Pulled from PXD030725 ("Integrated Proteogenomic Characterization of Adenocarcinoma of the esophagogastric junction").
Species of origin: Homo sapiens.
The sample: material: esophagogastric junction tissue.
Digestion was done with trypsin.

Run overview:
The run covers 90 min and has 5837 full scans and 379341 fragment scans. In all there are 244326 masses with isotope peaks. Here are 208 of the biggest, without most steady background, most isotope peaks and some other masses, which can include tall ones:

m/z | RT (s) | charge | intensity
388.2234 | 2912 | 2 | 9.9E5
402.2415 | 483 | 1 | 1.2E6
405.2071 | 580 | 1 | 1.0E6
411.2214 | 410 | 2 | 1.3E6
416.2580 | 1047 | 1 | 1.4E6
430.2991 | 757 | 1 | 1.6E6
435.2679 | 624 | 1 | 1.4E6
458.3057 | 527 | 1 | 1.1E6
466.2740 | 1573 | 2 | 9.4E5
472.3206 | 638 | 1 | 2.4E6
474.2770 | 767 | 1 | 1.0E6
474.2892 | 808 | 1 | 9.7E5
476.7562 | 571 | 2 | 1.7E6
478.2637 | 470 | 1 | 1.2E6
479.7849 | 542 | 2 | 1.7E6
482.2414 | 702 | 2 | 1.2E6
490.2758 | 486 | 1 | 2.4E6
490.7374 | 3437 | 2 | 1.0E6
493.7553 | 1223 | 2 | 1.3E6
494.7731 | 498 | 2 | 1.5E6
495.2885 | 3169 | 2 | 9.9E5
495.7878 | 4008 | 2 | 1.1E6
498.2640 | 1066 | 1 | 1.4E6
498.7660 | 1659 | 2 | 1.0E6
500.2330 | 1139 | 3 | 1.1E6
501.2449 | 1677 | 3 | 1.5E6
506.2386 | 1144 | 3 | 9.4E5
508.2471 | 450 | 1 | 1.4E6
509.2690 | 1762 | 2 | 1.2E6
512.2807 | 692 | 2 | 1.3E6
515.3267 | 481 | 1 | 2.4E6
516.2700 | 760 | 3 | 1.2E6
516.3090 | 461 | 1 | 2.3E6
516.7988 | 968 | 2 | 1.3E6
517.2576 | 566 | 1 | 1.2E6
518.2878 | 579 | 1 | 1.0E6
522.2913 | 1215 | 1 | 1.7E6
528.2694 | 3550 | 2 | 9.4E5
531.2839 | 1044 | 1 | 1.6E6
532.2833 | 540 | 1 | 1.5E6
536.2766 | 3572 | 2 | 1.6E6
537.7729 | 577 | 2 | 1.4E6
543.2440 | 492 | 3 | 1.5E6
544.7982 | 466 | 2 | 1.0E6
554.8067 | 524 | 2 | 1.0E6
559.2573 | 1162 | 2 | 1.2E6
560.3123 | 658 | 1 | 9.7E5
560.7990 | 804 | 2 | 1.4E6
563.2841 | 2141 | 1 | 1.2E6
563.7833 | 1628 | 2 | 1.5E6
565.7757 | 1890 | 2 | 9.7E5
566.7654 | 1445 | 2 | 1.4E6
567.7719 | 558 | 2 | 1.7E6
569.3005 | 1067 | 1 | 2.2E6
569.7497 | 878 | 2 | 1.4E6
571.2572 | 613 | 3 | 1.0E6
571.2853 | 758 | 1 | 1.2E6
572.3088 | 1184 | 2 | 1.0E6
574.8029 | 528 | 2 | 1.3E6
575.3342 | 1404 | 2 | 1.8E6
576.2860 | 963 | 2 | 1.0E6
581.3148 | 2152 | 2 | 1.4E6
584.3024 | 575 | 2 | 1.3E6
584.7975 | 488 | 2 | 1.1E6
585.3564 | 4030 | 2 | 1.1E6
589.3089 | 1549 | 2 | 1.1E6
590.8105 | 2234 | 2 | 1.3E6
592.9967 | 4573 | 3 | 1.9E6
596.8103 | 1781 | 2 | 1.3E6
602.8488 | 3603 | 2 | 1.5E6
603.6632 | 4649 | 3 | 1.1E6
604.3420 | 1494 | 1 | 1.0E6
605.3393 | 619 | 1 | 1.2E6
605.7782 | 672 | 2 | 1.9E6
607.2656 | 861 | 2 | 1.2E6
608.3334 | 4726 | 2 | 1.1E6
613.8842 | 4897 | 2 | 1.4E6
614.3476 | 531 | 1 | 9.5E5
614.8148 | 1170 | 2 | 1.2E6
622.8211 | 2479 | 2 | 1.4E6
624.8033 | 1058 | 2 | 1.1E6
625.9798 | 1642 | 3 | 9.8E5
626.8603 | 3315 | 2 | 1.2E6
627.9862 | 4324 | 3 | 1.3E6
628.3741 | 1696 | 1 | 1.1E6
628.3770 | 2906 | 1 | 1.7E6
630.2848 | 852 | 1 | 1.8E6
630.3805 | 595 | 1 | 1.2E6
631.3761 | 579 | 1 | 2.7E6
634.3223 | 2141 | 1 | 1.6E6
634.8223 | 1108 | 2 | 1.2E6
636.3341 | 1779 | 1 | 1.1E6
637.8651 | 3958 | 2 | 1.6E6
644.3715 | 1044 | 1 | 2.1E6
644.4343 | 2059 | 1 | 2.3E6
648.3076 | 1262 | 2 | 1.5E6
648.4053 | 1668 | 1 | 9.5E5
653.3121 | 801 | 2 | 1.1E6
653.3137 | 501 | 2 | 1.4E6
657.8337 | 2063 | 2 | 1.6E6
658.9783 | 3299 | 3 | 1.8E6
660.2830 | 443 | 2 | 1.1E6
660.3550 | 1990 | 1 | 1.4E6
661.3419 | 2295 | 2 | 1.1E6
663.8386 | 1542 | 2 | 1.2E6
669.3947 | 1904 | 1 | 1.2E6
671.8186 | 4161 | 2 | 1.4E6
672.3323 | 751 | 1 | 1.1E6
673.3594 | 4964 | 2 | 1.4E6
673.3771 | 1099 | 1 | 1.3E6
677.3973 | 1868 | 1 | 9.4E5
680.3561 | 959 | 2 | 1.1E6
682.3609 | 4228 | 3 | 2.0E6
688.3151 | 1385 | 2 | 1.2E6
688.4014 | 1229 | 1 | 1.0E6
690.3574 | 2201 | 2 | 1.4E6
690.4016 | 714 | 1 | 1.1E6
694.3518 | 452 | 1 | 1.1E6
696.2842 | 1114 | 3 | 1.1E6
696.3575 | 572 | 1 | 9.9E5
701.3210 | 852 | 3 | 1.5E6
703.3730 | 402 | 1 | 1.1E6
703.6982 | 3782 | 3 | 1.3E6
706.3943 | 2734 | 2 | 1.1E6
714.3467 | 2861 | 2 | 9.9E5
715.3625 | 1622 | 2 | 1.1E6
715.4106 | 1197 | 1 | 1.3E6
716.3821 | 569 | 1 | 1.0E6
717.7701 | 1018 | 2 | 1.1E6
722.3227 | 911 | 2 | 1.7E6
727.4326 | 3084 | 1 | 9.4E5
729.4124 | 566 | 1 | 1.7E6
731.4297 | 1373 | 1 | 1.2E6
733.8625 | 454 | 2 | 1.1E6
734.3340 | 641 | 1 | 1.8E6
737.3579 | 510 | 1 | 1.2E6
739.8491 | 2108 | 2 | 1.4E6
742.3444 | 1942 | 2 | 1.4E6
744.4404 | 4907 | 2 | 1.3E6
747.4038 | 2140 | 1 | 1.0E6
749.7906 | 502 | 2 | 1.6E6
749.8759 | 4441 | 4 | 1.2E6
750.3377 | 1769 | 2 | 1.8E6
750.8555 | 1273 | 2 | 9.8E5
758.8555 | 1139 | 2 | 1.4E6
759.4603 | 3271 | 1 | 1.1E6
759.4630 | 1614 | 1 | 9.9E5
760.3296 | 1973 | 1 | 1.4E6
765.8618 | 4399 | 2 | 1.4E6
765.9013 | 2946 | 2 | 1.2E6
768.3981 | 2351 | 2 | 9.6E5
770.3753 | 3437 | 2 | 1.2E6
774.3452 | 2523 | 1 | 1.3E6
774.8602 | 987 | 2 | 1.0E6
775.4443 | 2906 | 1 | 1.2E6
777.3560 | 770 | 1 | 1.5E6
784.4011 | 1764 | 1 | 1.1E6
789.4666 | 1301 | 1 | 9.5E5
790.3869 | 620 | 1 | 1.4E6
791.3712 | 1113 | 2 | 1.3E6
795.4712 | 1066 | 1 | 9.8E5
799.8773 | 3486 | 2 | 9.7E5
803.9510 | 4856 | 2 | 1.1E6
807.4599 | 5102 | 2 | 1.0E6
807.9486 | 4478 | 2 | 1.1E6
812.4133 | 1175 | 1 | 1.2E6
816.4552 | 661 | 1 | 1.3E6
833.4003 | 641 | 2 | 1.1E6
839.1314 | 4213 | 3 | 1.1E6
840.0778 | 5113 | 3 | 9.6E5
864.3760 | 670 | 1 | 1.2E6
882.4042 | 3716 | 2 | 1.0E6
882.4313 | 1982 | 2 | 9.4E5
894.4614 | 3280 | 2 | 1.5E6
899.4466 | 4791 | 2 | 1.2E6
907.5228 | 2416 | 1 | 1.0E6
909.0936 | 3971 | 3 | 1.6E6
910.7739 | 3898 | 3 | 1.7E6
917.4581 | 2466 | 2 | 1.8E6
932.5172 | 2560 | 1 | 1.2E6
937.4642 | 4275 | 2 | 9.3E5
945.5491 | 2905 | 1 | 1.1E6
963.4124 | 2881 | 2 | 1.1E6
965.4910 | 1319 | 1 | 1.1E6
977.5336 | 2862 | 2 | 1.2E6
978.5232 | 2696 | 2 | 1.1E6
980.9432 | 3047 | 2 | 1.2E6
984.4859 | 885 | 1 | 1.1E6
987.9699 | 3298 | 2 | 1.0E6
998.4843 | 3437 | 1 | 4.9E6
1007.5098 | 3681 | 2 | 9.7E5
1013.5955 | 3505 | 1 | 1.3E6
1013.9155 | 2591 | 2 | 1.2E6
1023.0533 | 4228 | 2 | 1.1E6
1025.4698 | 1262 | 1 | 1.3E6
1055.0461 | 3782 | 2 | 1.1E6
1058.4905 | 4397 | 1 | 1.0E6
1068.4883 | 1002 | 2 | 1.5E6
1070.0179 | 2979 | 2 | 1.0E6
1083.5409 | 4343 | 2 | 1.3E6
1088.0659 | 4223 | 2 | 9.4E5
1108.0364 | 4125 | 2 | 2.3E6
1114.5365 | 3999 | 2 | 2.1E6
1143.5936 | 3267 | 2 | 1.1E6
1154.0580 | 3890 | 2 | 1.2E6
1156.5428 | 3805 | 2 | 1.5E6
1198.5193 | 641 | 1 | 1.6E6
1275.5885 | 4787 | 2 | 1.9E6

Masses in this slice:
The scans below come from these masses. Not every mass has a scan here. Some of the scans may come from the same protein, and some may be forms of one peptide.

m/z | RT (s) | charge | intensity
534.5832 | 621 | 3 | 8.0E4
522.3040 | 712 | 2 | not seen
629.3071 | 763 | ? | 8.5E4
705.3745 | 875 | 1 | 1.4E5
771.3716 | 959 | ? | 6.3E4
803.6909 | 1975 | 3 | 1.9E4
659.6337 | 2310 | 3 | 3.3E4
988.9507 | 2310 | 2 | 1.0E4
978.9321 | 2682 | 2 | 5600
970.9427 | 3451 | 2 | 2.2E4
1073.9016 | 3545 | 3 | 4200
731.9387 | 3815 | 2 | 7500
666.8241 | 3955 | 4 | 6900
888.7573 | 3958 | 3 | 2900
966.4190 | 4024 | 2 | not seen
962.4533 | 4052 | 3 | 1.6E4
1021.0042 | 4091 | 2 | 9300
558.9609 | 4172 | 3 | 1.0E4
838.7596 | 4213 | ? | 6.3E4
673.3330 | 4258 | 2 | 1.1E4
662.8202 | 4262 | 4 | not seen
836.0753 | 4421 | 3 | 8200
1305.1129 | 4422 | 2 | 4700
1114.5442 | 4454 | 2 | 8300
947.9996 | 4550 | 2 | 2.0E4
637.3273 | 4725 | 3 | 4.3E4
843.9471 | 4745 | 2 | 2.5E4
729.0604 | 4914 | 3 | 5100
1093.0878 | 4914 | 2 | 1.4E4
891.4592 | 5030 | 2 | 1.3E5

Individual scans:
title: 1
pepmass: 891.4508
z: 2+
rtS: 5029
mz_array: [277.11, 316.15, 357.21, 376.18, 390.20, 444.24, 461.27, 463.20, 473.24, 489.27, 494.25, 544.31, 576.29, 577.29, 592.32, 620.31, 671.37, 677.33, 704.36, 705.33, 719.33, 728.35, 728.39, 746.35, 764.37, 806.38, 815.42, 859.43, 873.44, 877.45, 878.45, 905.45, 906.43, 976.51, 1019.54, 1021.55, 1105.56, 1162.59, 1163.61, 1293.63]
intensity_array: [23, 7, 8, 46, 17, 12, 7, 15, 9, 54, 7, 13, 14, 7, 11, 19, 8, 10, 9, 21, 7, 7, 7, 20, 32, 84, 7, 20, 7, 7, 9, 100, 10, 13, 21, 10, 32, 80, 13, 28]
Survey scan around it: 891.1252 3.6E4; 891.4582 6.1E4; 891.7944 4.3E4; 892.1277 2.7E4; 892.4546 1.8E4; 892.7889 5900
Peptide: VFELMGSIVTEIAC(cam)GR
Confidence: 99%
Peak annotations: y8 (905.45); y7 (806.38); y11 (1162.59); b4 (489.27); b3 (376.18); y10 (1105.56); b7 (764.37); y12 (1293.63); y6 (705.33); b8-18 (859.43); b7-18 (746.35); b5 (620.31); FEL internal (390.20); y4 (463.20); y5 (576.29); b9 (976.51); a5 (592.32); b6 (677.33); GSIV internal (357.21); a4 (461.27); b8 (877.45)

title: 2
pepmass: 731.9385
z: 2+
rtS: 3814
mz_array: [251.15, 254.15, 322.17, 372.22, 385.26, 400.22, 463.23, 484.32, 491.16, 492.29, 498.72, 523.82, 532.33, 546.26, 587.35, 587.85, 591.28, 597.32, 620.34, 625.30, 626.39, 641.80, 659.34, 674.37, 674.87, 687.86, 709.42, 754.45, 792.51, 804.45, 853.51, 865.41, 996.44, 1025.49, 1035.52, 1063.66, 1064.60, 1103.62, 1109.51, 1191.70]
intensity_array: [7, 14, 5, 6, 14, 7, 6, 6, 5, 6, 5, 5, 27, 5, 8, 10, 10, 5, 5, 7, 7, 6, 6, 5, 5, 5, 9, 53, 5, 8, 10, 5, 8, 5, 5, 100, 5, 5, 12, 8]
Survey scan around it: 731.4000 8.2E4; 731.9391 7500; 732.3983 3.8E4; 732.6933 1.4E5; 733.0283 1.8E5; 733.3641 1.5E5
Peptide: ASLQPLVQAAVLPR
Confidence: 99%
Peak annotations: y10 (1063.66); y7 (754.45); y10^2 (532.33); y3 (385.26); b3-18 (254.15); y8 (853.51); y11-17^2 (587.85); b7 (709.42); b12 (1191.70); y6 (626.39); b4 (400.22); y4 (484.32); a4 (372.22); y10-17^2 (523.82)

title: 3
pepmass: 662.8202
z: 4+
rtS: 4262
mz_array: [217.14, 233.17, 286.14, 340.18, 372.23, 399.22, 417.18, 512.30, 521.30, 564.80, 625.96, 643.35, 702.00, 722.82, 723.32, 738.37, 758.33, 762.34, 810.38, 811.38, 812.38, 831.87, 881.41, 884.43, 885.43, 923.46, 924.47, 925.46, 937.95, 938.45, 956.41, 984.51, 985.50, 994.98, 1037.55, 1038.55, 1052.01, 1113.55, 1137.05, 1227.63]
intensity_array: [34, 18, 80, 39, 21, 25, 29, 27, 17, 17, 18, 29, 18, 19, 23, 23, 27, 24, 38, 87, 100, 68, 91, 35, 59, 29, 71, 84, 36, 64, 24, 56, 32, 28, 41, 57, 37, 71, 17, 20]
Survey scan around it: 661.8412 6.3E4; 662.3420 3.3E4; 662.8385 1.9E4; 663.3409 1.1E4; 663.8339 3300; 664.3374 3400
Peptide: MLMGLDLLVFAHDHVGHGQSEGER
Confidence: 90%
Peak annotations: y16^2 (881.41); y15^2 (831.87); y17^2 iso1 (938.45); y19^2 (1052.01); y17^2 (937.95); a2 (217.14); MGLD internal (417.18); y14^2 (758.33); y7 (762.34); y9 (956.41); y13^2 iso1 (723.32); y13^2 (722.82); y21^2 (1137.05)
Probably co-isolated: DGIILC(cam)EFINK/2 at m/z 661.34, with b3 (286.14); b5 (512.30); y4 (521.30); y6 (810.38); y7 (923.46)

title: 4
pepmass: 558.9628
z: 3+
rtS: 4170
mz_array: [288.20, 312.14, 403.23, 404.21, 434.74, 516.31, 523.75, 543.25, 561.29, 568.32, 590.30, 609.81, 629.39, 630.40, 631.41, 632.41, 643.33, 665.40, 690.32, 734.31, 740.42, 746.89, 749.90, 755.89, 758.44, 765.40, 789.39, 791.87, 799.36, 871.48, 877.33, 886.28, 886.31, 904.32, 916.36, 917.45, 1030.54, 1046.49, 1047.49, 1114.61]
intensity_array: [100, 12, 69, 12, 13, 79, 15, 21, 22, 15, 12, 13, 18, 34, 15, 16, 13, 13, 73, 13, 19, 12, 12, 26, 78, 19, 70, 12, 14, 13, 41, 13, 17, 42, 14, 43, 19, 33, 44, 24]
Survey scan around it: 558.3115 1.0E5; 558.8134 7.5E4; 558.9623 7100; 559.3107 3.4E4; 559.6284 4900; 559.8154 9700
Peptide: FYIHEVQELIDIR
Confidence: 99%
Peak annotations: y2 (288.20); y4 (516.31); y6 (758.44); b5 (690.32); b6 (789.39); y3 (403.23); b7 (917.45); b8 (1046.49); y12-17^2 (755.89); y9 (1114.61); YIHE internal (543.25); y6-18 (740.42); y5 (629.39); b8^2 (523.75); y7-18^2 (434.74)

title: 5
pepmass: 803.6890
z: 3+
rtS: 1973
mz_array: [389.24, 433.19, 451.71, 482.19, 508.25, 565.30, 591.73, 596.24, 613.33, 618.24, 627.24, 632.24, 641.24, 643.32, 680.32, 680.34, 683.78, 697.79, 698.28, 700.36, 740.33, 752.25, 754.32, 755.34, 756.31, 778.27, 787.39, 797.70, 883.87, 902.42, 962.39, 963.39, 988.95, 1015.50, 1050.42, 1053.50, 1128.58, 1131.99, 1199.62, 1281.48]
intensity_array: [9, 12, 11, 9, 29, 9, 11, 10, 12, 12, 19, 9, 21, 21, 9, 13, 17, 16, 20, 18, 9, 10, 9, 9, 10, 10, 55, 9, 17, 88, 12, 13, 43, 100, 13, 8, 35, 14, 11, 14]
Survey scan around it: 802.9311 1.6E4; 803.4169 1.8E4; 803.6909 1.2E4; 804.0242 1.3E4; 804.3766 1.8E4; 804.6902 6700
Peptide: GC(cam)SKPLC(cam)C(cam)SC(cam)ALLDSSHSELK
Confidence: 99%
Peak annotations: y9 (1015.50); y8 (902.42); y7 (787.39); y17^2 (988.95); y10 (1128.58); y9^2 (508.25); b6 (643.32); b11^2 (641.24); y6 (700.36); y15^2 (883.87); b12^2 (697.79); b11 (1281.48); b20^2 (1131.99); b8 (963.39); y12^2 (680.34); b9 (1050.42); b4 (433.19); PLC(cam)C(cam)S internal (618.24); y5 (613.33); y11 (1199.62); y8^2 (451.71); PLC(cam)C(cam)SC(cam) internal (778.27); parent-18^3 (797.70); y3 (389.24); b13^2 (754.32); b11-18^2 (632.24); b8^2 (482.19)

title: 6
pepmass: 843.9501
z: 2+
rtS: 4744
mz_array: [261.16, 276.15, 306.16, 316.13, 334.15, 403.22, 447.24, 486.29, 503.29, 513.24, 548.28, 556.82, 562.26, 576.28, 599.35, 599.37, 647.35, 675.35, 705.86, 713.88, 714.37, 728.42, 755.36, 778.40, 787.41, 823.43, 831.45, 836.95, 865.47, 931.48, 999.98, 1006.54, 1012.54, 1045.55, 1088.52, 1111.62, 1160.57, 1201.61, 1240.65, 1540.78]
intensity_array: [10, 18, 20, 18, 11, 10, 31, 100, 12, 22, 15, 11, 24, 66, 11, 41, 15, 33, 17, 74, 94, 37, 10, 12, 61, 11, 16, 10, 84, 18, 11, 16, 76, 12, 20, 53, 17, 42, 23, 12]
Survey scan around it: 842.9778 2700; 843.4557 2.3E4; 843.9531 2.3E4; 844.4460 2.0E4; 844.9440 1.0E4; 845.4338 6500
Peptide: IFWEVFHELPLEK
Confidence: 99%
Peak annotations: y4 (486.29); y11^2 iso1 (714.37); y7 (865.47); y8 (1012.54); y11^2 (713.88); b4 (576.28); y12^2 (787.41); y9 (1111.62); b9 (1201.61); y5 (599.37); y6 (728.42); b5 (675.35); b3 (447.24); FWEV internal (562.26); y10 (1240.65); b8 (1088.52); FW-28 internal (306.16); y2 (276.15); WE internal (316.13); a5 (647.35); a4 (548.28); b12 (1540.78); y12-18^2 (778.40); FW internal (334.15); b2 (261.16)

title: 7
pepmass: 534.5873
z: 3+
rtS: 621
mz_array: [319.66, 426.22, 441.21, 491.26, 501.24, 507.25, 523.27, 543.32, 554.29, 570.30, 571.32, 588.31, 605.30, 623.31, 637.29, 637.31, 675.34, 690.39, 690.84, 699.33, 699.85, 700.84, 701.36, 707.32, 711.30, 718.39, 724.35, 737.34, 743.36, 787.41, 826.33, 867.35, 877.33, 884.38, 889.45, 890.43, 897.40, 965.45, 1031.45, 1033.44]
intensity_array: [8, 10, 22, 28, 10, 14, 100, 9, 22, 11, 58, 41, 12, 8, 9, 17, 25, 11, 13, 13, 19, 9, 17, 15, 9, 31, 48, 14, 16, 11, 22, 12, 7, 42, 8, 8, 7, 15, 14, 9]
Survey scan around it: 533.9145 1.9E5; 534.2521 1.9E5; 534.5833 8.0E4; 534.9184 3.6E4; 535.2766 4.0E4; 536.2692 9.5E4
Peptide: KTNNIFC(cam)SNPNHR
Confidence: 99%
Peak annotations: y4 (523.27); b5 (571.32); y6 (724.35); y7 (884.38); b6 (718.39); b4-17 (441.21); b5-17 (554.29); b6-17 (701.36); y5 (637.31); b8 (965.45); y6-17 (707.32); y8 (1031.45); y12^2 (737.34); y7-17 (867.35); a6 (690.39); y3 (426.22); b11-17^2 (637.29)
Probably co-isolated: DSSGQHVDVSPTSQR/3 at m/z 533.91, with y4 (491.26); y5 (588.31); y6 (675.34); b7 (711.30); b8 (826.33)

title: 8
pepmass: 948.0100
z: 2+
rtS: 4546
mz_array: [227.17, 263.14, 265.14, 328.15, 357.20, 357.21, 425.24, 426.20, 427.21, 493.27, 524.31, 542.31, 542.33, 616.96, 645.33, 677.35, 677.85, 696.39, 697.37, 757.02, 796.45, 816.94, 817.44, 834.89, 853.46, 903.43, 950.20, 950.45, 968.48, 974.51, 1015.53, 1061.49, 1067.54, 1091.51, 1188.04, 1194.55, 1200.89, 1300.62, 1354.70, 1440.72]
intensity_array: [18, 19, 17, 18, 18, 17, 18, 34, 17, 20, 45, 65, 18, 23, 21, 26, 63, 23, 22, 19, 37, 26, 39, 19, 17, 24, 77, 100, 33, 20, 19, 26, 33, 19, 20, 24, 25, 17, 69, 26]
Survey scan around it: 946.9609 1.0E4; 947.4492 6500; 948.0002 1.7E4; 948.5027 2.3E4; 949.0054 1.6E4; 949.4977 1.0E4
Peptide: LLEVSPGPQLAQHVYPF
Confidence: 70%
Peak annotations: b5 (542.31); b5-18 (524.31); b15^2 iso1 (817.44); y3 (426.20); y13 (1440.72); b15^2 (816.94); y12^2 (677.35); b7 (696.39); PGPQL internal (493.27); y8 (974.51); y2 (263.14); b2 (227.17)

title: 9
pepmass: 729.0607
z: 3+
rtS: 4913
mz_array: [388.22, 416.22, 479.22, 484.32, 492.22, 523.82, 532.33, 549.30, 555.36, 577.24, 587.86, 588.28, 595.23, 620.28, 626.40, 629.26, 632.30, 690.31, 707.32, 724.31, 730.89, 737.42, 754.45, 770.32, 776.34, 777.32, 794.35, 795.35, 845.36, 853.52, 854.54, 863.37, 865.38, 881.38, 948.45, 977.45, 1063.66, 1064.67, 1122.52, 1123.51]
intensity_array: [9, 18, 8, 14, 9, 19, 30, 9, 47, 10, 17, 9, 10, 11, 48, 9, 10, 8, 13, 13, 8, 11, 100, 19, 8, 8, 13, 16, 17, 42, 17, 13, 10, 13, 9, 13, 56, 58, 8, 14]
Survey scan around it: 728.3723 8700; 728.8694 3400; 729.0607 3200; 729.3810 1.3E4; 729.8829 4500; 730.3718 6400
Relative to scan 2, this peptide measures about 722.30 Da heavier. The peaks in common include that scan's y4, y6, y7, y8, y10 and y10^2. Shifted by that mass: scan 2's b4 to 1122.52 (b10 here).
Peptide: SSLQC(cam)FASLQPLVQAAVLPR
Confidence: 90%
Peak annotations: y7 (754.45); y10 iso1 (1064.67); y10 (1063.66); y6 (626.40); y5 (555.36); y8 (853.52); y10^2 (532.33); y10-17^2 (523.82); b4 (416.22); y4 (484.32); b7 (794.35); b8 (881.38); b8-18 (863.37); y7-17 (737.42); a4 (388.22); b7-17 (777.32); b7-18 (776.34); b10 (1122.52)

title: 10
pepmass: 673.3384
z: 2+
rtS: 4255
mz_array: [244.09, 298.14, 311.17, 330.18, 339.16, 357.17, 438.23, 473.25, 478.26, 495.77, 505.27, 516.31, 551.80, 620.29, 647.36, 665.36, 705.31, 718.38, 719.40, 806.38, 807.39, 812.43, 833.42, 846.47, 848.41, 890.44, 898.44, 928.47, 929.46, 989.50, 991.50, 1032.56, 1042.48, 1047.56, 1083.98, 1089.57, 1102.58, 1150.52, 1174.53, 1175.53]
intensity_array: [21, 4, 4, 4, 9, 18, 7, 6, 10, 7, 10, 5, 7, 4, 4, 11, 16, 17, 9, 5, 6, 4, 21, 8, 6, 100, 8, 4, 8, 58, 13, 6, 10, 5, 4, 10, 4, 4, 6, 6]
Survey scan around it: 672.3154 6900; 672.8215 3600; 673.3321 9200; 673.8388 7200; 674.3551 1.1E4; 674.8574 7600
Peptide: ENIVGDAMEVLR
Confidence: 99%
Peak annotations: y8 (890.44); y9 (989.50); y7 (833.42); b2 (244.09); b3 (357.17); y6 (718.38); b3-18 (339.16); b4-18 (438.23); y10^2 (551.80); y4 (516.31); y10 (1102.58); y5 (647.36)

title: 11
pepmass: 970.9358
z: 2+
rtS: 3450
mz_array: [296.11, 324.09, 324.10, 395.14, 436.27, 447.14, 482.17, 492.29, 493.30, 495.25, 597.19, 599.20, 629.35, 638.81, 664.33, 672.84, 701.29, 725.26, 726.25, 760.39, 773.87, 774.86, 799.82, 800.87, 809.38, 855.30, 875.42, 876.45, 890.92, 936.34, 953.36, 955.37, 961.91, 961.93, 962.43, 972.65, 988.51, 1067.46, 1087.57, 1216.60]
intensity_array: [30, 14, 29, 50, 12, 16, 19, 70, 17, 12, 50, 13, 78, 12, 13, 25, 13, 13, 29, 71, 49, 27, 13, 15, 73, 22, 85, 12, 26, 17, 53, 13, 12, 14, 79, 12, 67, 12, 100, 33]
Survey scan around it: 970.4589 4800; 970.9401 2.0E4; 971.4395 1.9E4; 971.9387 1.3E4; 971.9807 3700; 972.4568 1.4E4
Peptide: C(cam)YASDQEVLDMHGFLR
Confidence: 99%
Peak annotations: y9 (1087.57); y7 (875.42); parent-17^2 (962.43); y5 (629.35); y14^2 (809.38); y6 (760.39); y4 (492.29); y8 (988.51); b8 (953.36); b5 (597.19); b3 (395.14); y13^2 (773.87); y10 (1216.60); a2 (296.11); b2 (324.10); y15^2 (890.92); y11^2 (672.84); b4 (482.17); b8-17 (936.34); y14-17^2 (800.87); parent-18^2 (961.93); y11-17^2 (664.33); b6 (725.26)

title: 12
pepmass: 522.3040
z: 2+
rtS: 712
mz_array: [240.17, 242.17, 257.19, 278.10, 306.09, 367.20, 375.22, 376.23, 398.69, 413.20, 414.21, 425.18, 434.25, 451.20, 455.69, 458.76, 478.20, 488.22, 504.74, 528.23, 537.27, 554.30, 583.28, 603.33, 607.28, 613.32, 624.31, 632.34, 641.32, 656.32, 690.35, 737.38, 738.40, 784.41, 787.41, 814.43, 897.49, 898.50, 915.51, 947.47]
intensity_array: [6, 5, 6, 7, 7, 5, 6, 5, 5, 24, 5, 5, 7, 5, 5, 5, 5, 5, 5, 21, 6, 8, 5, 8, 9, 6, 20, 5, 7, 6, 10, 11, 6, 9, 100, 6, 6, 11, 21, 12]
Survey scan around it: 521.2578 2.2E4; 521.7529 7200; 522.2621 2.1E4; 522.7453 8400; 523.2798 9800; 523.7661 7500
Peptide: KKPSLDDLK
Confidence: 99%
Peak annotations: y7 (787.41); PSLD internal (413.20); y8 (915.51); PSLDD internal (528.23); b7 (784.41); y5 (603.33); b8 (897.49); b2 (257.19); y3 (375.22)

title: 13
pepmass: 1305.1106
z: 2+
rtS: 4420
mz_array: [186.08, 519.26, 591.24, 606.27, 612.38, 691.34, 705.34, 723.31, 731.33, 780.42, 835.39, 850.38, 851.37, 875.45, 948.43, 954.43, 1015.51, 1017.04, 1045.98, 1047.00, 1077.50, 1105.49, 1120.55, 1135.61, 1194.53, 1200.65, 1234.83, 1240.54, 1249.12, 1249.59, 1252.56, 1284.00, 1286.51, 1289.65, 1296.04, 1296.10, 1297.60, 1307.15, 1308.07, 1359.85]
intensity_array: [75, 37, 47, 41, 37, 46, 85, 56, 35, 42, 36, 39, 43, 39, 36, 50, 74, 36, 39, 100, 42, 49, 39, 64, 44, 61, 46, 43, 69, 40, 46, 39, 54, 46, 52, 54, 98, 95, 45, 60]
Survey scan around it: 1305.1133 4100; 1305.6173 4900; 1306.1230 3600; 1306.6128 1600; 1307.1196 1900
Peptide: GQVYAWGLDSDGQLGLVGSEEC(cam)IR
Confidence: 60%
Peak annotations: b6 (705.34); parent-18^2 (1296.10); b10 (1077.50); y7 (850.38); b8 (875.45); y19^2 (1045.98); b5 (519.26)

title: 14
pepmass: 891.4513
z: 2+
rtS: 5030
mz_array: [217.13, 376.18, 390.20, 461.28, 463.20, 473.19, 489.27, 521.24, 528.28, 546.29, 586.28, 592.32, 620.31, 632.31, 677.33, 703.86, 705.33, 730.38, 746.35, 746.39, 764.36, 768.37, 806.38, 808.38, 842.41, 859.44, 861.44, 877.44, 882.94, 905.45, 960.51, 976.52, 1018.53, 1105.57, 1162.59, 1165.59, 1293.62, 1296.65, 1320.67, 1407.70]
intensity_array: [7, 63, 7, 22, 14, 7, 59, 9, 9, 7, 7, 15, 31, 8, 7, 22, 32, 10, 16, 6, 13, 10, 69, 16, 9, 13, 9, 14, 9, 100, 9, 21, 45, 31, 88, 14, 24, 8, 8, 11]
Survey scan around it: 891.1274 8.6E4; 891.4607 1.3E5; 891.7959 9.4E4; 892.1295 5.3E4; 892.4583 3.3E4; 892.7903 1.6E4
The same precursor as scan 1 and at about the same time. The peaks in common include scan 1's b9, y4, y6, y7, y8, y10, y11 and y12.
Peptide: VFELMGSIVTEIAC(cam)GR
Confidence: 99%
Peak annotations: y8 (905.45); y11 (1162.59); y7 (806.38); b3 (376.18); b4 (489.27); y9 (1018.53); y6 (705.33); y10 (1105.57); b5 (620.31); y12 (1293.62); y13^2 (703.86); a4 (461.28); b9 (976.52); b7-18 (746.35); a5 (592.32); b8 (877.44); y4 (463.20); b7 (764.36); b8-18 (859.44); y14^2 (768.37); FELM internal (521.24); parent-17^2 (882.94); FEL internal (390.20); b6 (677.33)

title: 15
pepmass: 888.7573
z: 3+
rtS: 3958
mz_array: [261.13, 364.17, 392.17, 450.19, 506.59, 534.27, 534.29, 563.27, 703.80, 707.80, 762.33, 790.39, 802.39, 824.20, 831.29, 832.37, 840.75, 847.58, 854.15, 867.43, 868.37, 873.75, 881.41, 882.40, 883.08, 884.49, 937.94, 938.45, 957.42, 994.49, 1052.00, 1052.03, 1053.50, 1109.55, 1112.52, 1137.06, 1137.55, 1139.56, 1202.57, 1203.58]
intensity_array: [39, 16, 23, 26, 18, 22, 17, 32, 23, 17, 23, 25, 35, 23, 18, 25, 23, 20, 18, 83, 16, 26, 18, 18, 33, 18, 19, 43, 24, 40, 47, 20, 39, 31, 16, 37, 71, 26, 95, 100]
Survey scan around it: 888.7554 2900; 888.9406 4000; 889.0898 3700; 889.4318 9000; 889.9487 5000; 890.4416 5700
Compared with scan 3, this peptide measures about 16.00 Da heavier. Shared peaks include that scan's y7, y16^2, y17^2, y19^2 and y21^2.
Peptide: M(ox)LMGLDLLVFAHDHVGHGQSEGER
Confidence: 90%
Peak annotations: y22^2 (1202.57); y21^2 iso1 (1137.55); y19^2 (1052.00); y18^2 (994.49); b2 (261.13); y21^2 (1137.06); parent-17^3 (883.08); b7 (790.39); b3 (392.17); y7 (762.33); y17^2 (937.94); y16^2 (881.41); a3 (364.17)

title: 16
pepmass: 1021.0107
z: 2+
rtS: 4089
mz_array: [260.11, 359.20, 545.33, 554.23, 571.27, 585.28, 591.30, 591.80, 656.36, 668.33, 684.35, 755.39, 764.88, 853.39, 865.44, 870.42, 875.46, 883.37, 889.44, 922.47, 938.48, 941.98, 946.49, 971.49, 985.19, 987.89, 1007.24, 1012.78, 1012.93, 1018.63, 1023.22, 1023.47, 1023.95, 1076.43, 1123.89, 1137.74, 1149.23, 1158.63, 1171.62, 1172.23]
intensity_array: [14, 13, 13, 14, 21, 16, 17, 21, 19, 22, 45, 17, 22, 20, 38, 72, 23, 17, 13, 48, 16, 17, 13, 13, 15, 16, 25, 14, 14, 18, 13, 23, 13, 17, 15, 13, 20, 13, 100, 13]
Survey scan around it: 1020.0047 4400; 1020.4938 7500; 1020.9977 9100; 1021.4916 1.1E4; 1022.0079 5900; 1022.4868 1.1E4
Peptide: VLDENLADPQAEDRPLVF
Confidence: 85%
Peak annotations: y10 (1171.62); b8 (870.42); b6 (684.35); y7 (875.46); b5 (571.27); b8-17 (853.39); b7 (755.39); b17^2 (938.48); y17^2 (971.49); y8 (946.49)

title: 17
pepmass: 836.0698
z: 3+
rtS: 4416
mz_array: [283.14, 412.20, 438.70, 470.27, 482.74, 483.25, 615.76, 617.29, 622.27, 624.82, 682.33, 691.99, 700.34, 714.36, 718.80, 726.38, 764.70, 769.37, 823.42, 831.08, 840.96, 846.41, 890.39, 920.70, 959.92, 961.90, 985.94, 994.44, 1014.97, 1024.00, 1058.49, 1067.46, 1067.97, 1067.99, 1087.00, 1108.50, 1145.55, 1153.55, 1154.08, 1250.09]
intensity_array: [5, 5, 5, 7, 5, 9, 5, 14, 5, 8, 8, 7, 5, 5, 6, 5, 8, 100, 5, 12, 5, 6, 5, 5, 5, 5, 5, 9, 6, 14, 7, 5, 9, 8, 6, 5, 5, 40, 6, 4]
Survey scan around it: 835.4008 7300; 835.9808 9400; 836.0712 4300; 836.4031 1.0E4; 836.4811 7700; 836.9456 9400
Peptide: SIPYQDLPHLVNADGQYLFC(cam)R
Confidence: 40%
Peak annotations: y19^3 (769.37); y19^2 (1153.55); y8 (1058.49); y17-17^2 (1014.97); y10^2 (622.27)

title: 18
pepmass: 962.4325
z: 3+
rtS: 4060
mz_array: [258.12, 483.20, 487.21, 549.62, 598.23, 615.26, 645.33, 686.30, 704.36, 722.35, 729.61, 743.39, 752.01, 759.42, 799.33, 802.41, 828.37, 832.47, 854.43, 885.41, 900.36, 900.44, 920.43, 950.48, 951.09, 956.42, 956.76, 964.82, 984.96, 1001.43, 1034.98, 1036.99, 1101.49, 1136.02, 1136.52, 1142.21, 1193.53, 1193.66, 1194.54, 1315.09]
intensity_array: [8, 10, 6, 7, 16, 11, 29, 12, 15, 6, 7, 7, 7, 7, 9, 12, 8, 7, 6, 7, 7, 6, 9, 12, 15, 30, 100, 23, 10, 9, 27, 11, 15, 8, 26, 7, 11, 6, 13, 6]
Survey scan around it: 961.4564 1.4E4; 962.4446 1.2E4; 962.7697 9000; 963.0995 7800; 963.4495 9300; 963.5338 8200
Peptide: QEELDAMTQALQEQDSAFGAVHAQMH
Confidence: 90%
Peak annotations: parent-17^3 (956.76); parent-18^3 (956.42); y19^2 (1034.98); b5-17 (598.23); b6 (686.30); y22^2 (1193.53); b5 (615.26); b4-17 (483.20); b7-18 (799.33); y17^2 (920.43); y21^2 (1136.02); y15^2 (828.37); b8-18 (900.36); y6 (722.35)

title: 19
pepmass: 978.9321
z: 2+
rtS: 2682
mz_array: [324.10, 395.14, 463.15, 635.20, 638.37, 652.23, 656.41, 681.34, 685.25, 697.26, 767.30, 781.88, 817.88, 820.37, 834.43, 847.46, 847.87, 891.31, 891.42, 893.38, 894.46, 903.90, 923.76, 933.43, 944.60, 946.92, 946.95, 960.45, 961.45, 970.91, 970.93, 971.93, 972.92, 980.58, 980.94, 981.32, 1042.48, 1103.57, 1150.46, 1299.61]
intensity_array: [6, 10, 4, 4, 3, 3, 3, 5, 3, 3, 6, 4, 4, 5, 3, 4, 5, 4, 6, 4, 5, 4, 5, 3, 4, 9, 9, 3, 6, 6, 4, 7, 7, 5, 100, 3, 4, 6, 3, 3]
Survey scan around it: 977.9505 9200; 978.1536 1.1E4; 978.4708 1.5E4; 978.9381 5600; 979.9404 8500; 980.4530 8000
Relative to scan 11, this peptide measures about 15.99 Da heavier. The peaks in common include that scan's b2 and b3. Moved by the same mass, divided by the ion's charge: scan 11's y7 to 891.42, y9 to 1103.57, y13^2 to 781.88.
Peptide: C(cam)YASDQEVLDM(ox)HGFLR
Confidence: 90%
Peak annotations: b3 (395.14); b2 (324.10); y9 (1103.57); y7 (891.42); y13^2 (781.88)

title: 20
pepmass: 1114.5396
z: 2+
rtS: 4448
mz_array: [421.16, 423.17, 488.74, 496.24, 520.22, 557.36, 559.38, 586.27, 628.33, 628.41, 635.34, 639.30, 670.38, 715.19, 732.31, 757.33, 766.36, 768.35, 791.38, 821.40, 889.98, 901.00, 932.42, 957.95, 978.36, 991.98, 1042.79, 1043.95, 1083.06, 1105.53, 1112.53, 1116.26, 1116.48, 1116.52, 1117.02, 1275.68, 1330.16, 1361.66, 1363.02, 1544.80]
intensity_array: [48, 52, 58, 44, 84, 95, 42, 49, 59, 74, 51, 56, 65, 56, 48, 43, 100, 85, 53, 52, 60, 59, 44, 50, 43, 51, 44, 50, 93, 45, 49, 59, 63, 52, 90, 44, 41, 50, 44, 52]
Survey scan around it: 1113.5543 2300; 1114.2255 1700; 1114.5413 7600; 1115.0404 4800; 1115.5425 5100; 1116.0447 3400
Peptide: FVC(cam)M(ox)LVTEDNVFEAPTIVK
Confidence: 60%
Peak annotations: b6 (766.36); y5 (557.36); y6 (628.41); y14-17 (1544.80); parent-18^2 (1105.53)

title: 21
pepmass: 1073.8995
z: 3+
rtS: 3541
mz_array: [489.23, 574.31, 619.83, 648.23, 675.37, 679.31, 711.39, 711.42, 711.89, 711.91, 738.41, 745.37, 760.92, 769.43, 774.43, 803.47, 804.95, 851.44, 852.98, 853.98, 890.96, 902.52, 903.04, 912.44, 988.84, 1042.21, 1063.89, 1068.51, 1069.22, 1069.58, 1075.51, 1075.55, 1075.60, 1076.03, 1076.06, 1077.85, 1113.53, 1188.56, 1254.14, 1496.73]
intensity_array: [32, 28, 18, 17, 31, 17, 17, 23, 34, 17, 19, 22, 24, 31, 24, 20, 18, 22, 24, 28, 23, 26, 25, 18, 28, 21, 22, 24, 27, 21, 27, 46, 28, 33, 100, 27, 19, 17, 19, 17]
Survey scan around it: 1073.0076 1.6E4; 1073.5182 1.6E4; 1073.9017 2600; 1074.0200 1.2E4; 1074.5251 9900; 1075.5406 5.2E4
Peptide: KKPEQVVALDAQNIVAVSC(cam)GEAHTLALNDK as its M+1 isotope
Confidence: 60%
Peak annotations: b13^2 iso1 (711.89); b17^2 (902.52); b16^2 (852.98); y7 (774.43); y17-17^2 (890.96); y21^2 (1113.53); y14-18 (1496.73); b13^2 (711.39)

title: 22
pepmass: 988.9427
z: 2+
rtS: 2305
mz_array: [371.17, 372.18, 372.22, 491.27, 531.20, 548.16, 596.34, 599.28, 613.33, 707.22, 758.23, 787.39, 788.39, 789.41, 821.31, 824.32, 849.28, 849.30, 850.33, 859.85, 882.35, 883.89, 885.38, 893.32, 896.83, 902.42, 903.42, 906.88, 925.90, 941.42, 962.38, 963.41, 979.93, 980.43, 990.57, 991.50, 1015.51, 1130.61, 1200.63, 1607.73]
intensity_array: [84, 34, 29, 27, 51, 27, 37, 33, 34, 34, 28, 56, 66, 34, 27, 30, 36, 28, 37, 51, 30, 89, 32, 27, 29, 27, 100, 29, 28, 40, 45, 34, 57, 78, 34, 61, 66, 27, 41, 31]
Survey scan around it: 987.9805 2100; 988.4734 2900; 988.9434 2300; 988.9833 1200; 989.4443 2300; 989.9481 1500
Relative to scan 5, the neutral mass is about 432.17 Da lighter. Shared peaks include that scan's y5, y7, y8, y9 and y15^2. Moved by the same mass: that scan's b8 to 531.20 (b4 here), b11 to 849.30 (b7 here).
Peptide: PLC(cam)C(cam)SC(cam)ALLDSSHSELK
Confidence: 99%
Peak annotations: y15^2 (883.89); b3 (371.17); parent-17^2 (980.43); y9 (1015.51); parent-18^2 (979.93); y7 (787.39); b4 (531.20); b8 (962.38); y5 (613.33); y3-17 (372.22); b16-18^2 (906.88); b7 (849.30); y8 (902.42); a7 (821.31)

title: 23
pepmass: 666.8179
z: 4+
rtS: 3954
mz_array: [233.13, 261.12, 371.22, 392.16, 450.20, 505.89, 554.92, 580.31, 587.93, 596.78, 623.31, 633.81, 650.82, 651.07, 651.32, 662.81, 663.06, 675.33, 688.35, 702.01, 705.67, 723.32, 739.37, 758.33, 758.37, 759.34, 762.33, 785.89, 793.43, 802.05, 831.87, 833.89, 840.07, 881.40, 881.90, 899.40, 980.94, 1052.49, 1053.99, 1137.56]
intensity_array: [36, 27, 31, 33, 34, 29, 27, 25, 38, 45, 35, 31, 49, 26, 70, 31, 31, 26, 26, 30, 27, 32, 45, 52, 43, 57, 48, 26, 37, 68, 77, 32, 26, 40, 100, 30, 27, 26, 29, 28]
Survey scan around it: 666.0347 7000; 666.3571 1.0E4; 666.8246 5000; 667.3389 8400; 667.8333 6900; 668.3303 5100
Same neutral mass as scan 15, in a different charge state and at about the same time. Recurring here: scan 15's b2, b3, y7 and y16^2.
Peptide: M(ox)LMGLDLLVFAHDHVGHGQSEGER
Confidence: 55%
Could also be: MLM(ox)GLDLLVFAHDHVGHGQSEGER (30%)
Peak annotations for the first candidate: y15^2 (831.87); parent-64^4 iso2 (651.32); y22^3 (802.05); y14^2 (758.33); parent-64^4 (650.82); y7 (762.33); y20^3 (739.37); y11^2 (596.78); y21^3 (758.37); y16^2 (881.40); y16^3 (587.93); a2 (233.13); y8^2 (450.20); b3 (392.16); y8 (899.40); y14^3 (505.89); b2 (261.12); y15^3 (554.92); parent-64^4 iso1 (651.07)

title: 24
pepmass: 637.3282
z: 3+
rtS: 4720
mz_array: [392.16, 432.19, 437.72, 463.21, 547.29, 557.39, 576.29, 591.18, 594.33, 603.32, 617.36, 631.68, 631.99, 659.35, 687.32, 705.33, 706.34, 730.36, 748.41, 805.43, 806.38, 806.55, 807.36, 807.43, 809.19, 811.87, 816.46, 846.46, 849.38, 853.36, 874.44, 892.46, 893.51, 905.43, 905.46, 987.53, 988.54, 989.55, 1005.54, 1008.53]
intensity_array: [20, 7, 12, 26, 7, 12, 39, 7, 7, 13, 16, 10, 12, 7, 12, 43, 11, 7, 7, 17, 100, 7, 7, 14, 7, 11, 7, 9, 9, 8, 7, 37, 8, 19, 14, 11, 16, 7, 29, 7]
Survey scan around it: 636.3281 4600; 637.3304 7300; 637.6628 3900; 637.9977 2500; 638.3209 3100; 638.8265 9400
Against scan 14, the neutral mass is about 128.07 Da heavier. Recurring here: scan 14's y4, y6, y7 and y8. Shifted by that mass: scan 14's b8 to 1005.54 (b9 here).
Peptide: KVFELMGSIVTEIAC(cam)GR
Confidence: 99%
Peak annotations: y7 (806.38); y6 (705.33); y5 (576.29); b8 (892.46); b9 (1005.54); y4 (463.21); y3 (392.16); b7 (805.43); b9-17 (988.54); b5 (617.36); y8 (905.46); b11^2 (603.32); b8-18^2 (437.72); y6-18 (687.32); b9-18 (987.53); b12-17^2 (659.35); b8-18 (874.44); b6 (748.41); b11-18^2 (594.33)

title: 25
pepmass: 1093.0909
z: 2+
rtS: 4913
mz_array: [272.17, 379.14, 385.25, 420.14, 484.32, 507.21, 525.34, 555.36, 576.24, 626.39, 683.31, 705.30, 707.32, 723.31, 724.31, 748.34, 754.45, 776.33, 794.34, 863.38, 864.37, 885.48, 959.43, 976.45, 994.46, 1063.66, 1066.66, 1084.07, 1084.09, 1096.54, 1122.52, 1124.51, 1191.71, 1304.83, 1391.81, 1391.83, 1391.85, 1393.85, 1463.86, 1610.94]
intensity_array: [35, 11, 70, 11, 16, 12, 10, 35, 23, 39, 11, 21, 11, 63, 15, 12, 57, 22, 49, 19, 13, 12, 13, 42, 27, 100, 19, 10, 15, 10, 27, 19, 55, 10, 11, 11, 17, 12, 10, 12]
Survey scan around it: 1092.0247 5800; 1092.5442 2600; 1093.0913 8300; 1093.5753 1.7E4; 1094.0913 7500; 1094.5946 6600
Same neutral mass as scan 9, in a different charge state and at about the same time. Shared peaks include that scan's b7, b10, y4, y5, y6, y7 and y10.
Peptide: SSLQC(cam)FASLQPLVQAAVLPR
Confidence: 99%
Peak annotations: y10 (1063.66); y3 (385.25); b6 (723.31); y7 (754.45); y11 (1191.71); b7 (794.34); b9-18 (976.45); y6 (626.39); y2 (272.17); y5 (555.36); b10 (1122.52); b9 (994.46); b5 (576.24); b7-18 (776.33); b6-18 (705.30); b8-18 (863.38); y4 (484.32); parent-18^2 (1084.09); y16^2 (885.48); C(cam)FA internal (379.14); y13 (1391.83)

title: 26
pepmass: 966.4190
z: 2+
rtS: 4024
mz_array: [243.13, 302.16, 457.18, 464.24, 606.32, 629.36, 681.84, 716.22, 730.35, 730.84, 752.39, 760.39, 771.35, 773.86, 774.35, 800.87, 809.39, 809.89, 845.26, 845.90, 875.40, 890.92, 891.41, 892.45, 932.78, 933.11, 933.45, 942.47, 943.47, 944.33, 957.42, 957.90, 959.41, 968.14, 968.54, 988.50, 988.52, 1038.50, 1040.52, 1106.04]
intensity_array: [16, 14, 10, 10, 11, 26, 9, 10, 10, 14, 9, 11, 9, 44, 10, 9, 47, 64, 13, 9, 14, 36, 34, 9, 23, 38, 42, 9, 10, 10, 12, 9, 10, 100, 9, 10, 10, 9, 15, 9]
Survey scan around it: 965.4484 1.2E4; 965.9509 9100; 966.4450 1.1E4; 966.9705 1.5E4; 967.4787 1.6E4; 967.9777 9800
Against scan 11, this peptide measures about 9.03 Da lighter. The peaks in common include that scan's y6, y8, y13^2, y14^2 and y15^2. Moved by the same mass: scan 11's b6 to 716.22, b8 to 944.33.
Peptide: C(triox)YASDQEVLDMHGFLR
Confidence: 90%
Peak annotations: y14^2 iso1 (809.89); y14^2 (809.39); y13^2 (773.86); y15^2 (890.92); b7 (845.26); y6 (760.39); y12^2 (730.35); b6 (716.22); b8 (944.33); y8 (988.50); parent-17^2 (957.90); y14-17^2 (800.87)

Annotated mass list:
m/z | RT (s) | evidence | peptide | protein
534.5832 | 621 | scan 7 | KTNNIFC(cam)SNPNHR | PML
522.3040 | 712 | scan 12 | KKPSLDDLK | HERC4
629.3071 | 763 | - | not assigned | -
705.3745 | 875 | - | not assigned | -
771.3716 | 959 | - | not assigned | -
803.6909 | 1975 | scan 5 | GC(cam)SKPLC(cam)C(cam)SC(cam)ALLDSSHSELK | PML
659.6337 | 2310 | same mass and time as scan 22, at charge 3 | PLC(cam)C(cam)SC(cam)ALLDSSHSELK | PML
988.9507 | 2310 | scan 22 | PLC(cam)C(cam)SC(cam)ALLDSSHSELK | PML
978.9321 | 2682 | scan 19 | C(cam)YASDQEVLDM(ox)HGFLR | PML
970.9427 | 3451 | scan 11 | C(cam)YASDQEVLDMHGFLR | PML
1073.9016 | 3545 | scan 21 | KKPEQVVALDAQNIVAVSC(cam)GEAHTLALNDK as its M+1 isotope (uncertain) | HERC4, if the peptide is right
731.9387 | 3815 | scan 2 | ASLQPLVQAAVLPR | PML
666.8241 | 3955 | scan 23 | M(ox)LMGLDLLVFAHDHVGHGQSEGER (site uncertain) | MGLL
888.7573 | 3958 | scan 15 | M(ox)LMGLDLLVFAHDHVGHGQSEGER | MGLL
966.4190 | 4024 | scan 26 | C(triox)YASDQEVLDMHGFLR | PML
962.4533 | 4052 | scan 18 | QEELDAMTQALQEQDSAFGAVHAQMH | PML
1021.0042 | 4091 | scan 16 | VLDENLADPQAEDRPLVF | PML
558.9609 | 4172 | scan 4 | FYIHEVQELIDIR | HERC4
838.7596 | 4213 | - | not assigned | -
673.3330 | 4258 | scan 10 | ENIVGDAMEVLR | HERC4
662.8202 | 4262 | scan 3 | MLMGLDLLVFAHDHVGHGQSEGER | MGLL
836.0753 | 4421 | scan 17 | SIPYQDLPHLVNADGQYLFC(cam)R (only a guess) | MGLL, if the peptide is right
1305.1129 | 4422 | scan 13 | GQVYAWGLDSDGQLGLVGSEEC(cam)IR (uncertain) | HERC4, if the peptide is right
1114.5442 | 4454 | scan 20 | FVC(cam)M(ox)LVTEDNVFEAPTIVK (uncertain) | ALCAM, if the peptide is right
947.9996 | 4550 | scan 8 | LLEVSPGPQLAQHVYPF (uncertain) | PML, if the peptide is right
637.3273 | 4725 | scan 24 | KVFELMGSIVTEIAC(cam)GR | HERC4
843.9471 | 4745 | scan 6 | IFWEVFHELPLEK | HERC4
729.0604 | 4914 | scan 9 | SSLQC(cam)FASLQPLVQAAVLPR | PML
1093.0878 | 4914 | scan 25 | SSLQC(cam)FASLQPLVQAAVLPR | PML
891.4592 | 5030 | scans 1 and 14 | VFELMGSIVTEIAC(cam)GR | HERC4

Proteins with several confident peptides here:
- Scans 1, 4, 6, 10, 12, 14 and 24: 6 peptides of Probable E3 ubiquitin-protein ligase HERC4 (HERC4, Q5GLZ8). These scans cover residues 287-303, 616-628, 716-727, 827-835 and 971-983 of its 1057 residues. Scans 13 and 21 may belong here too.
- Scans 2, 5, 7, 9, 11, 16, 18, 19, 22, 25 and 26: 8 peptides of Protein PML (PML, P29590). These scans cover residues 183-195, 206-226, 237-262, 338-353, 595-612 and 773-792 of its 882 residues. Scan 8 may belong here too.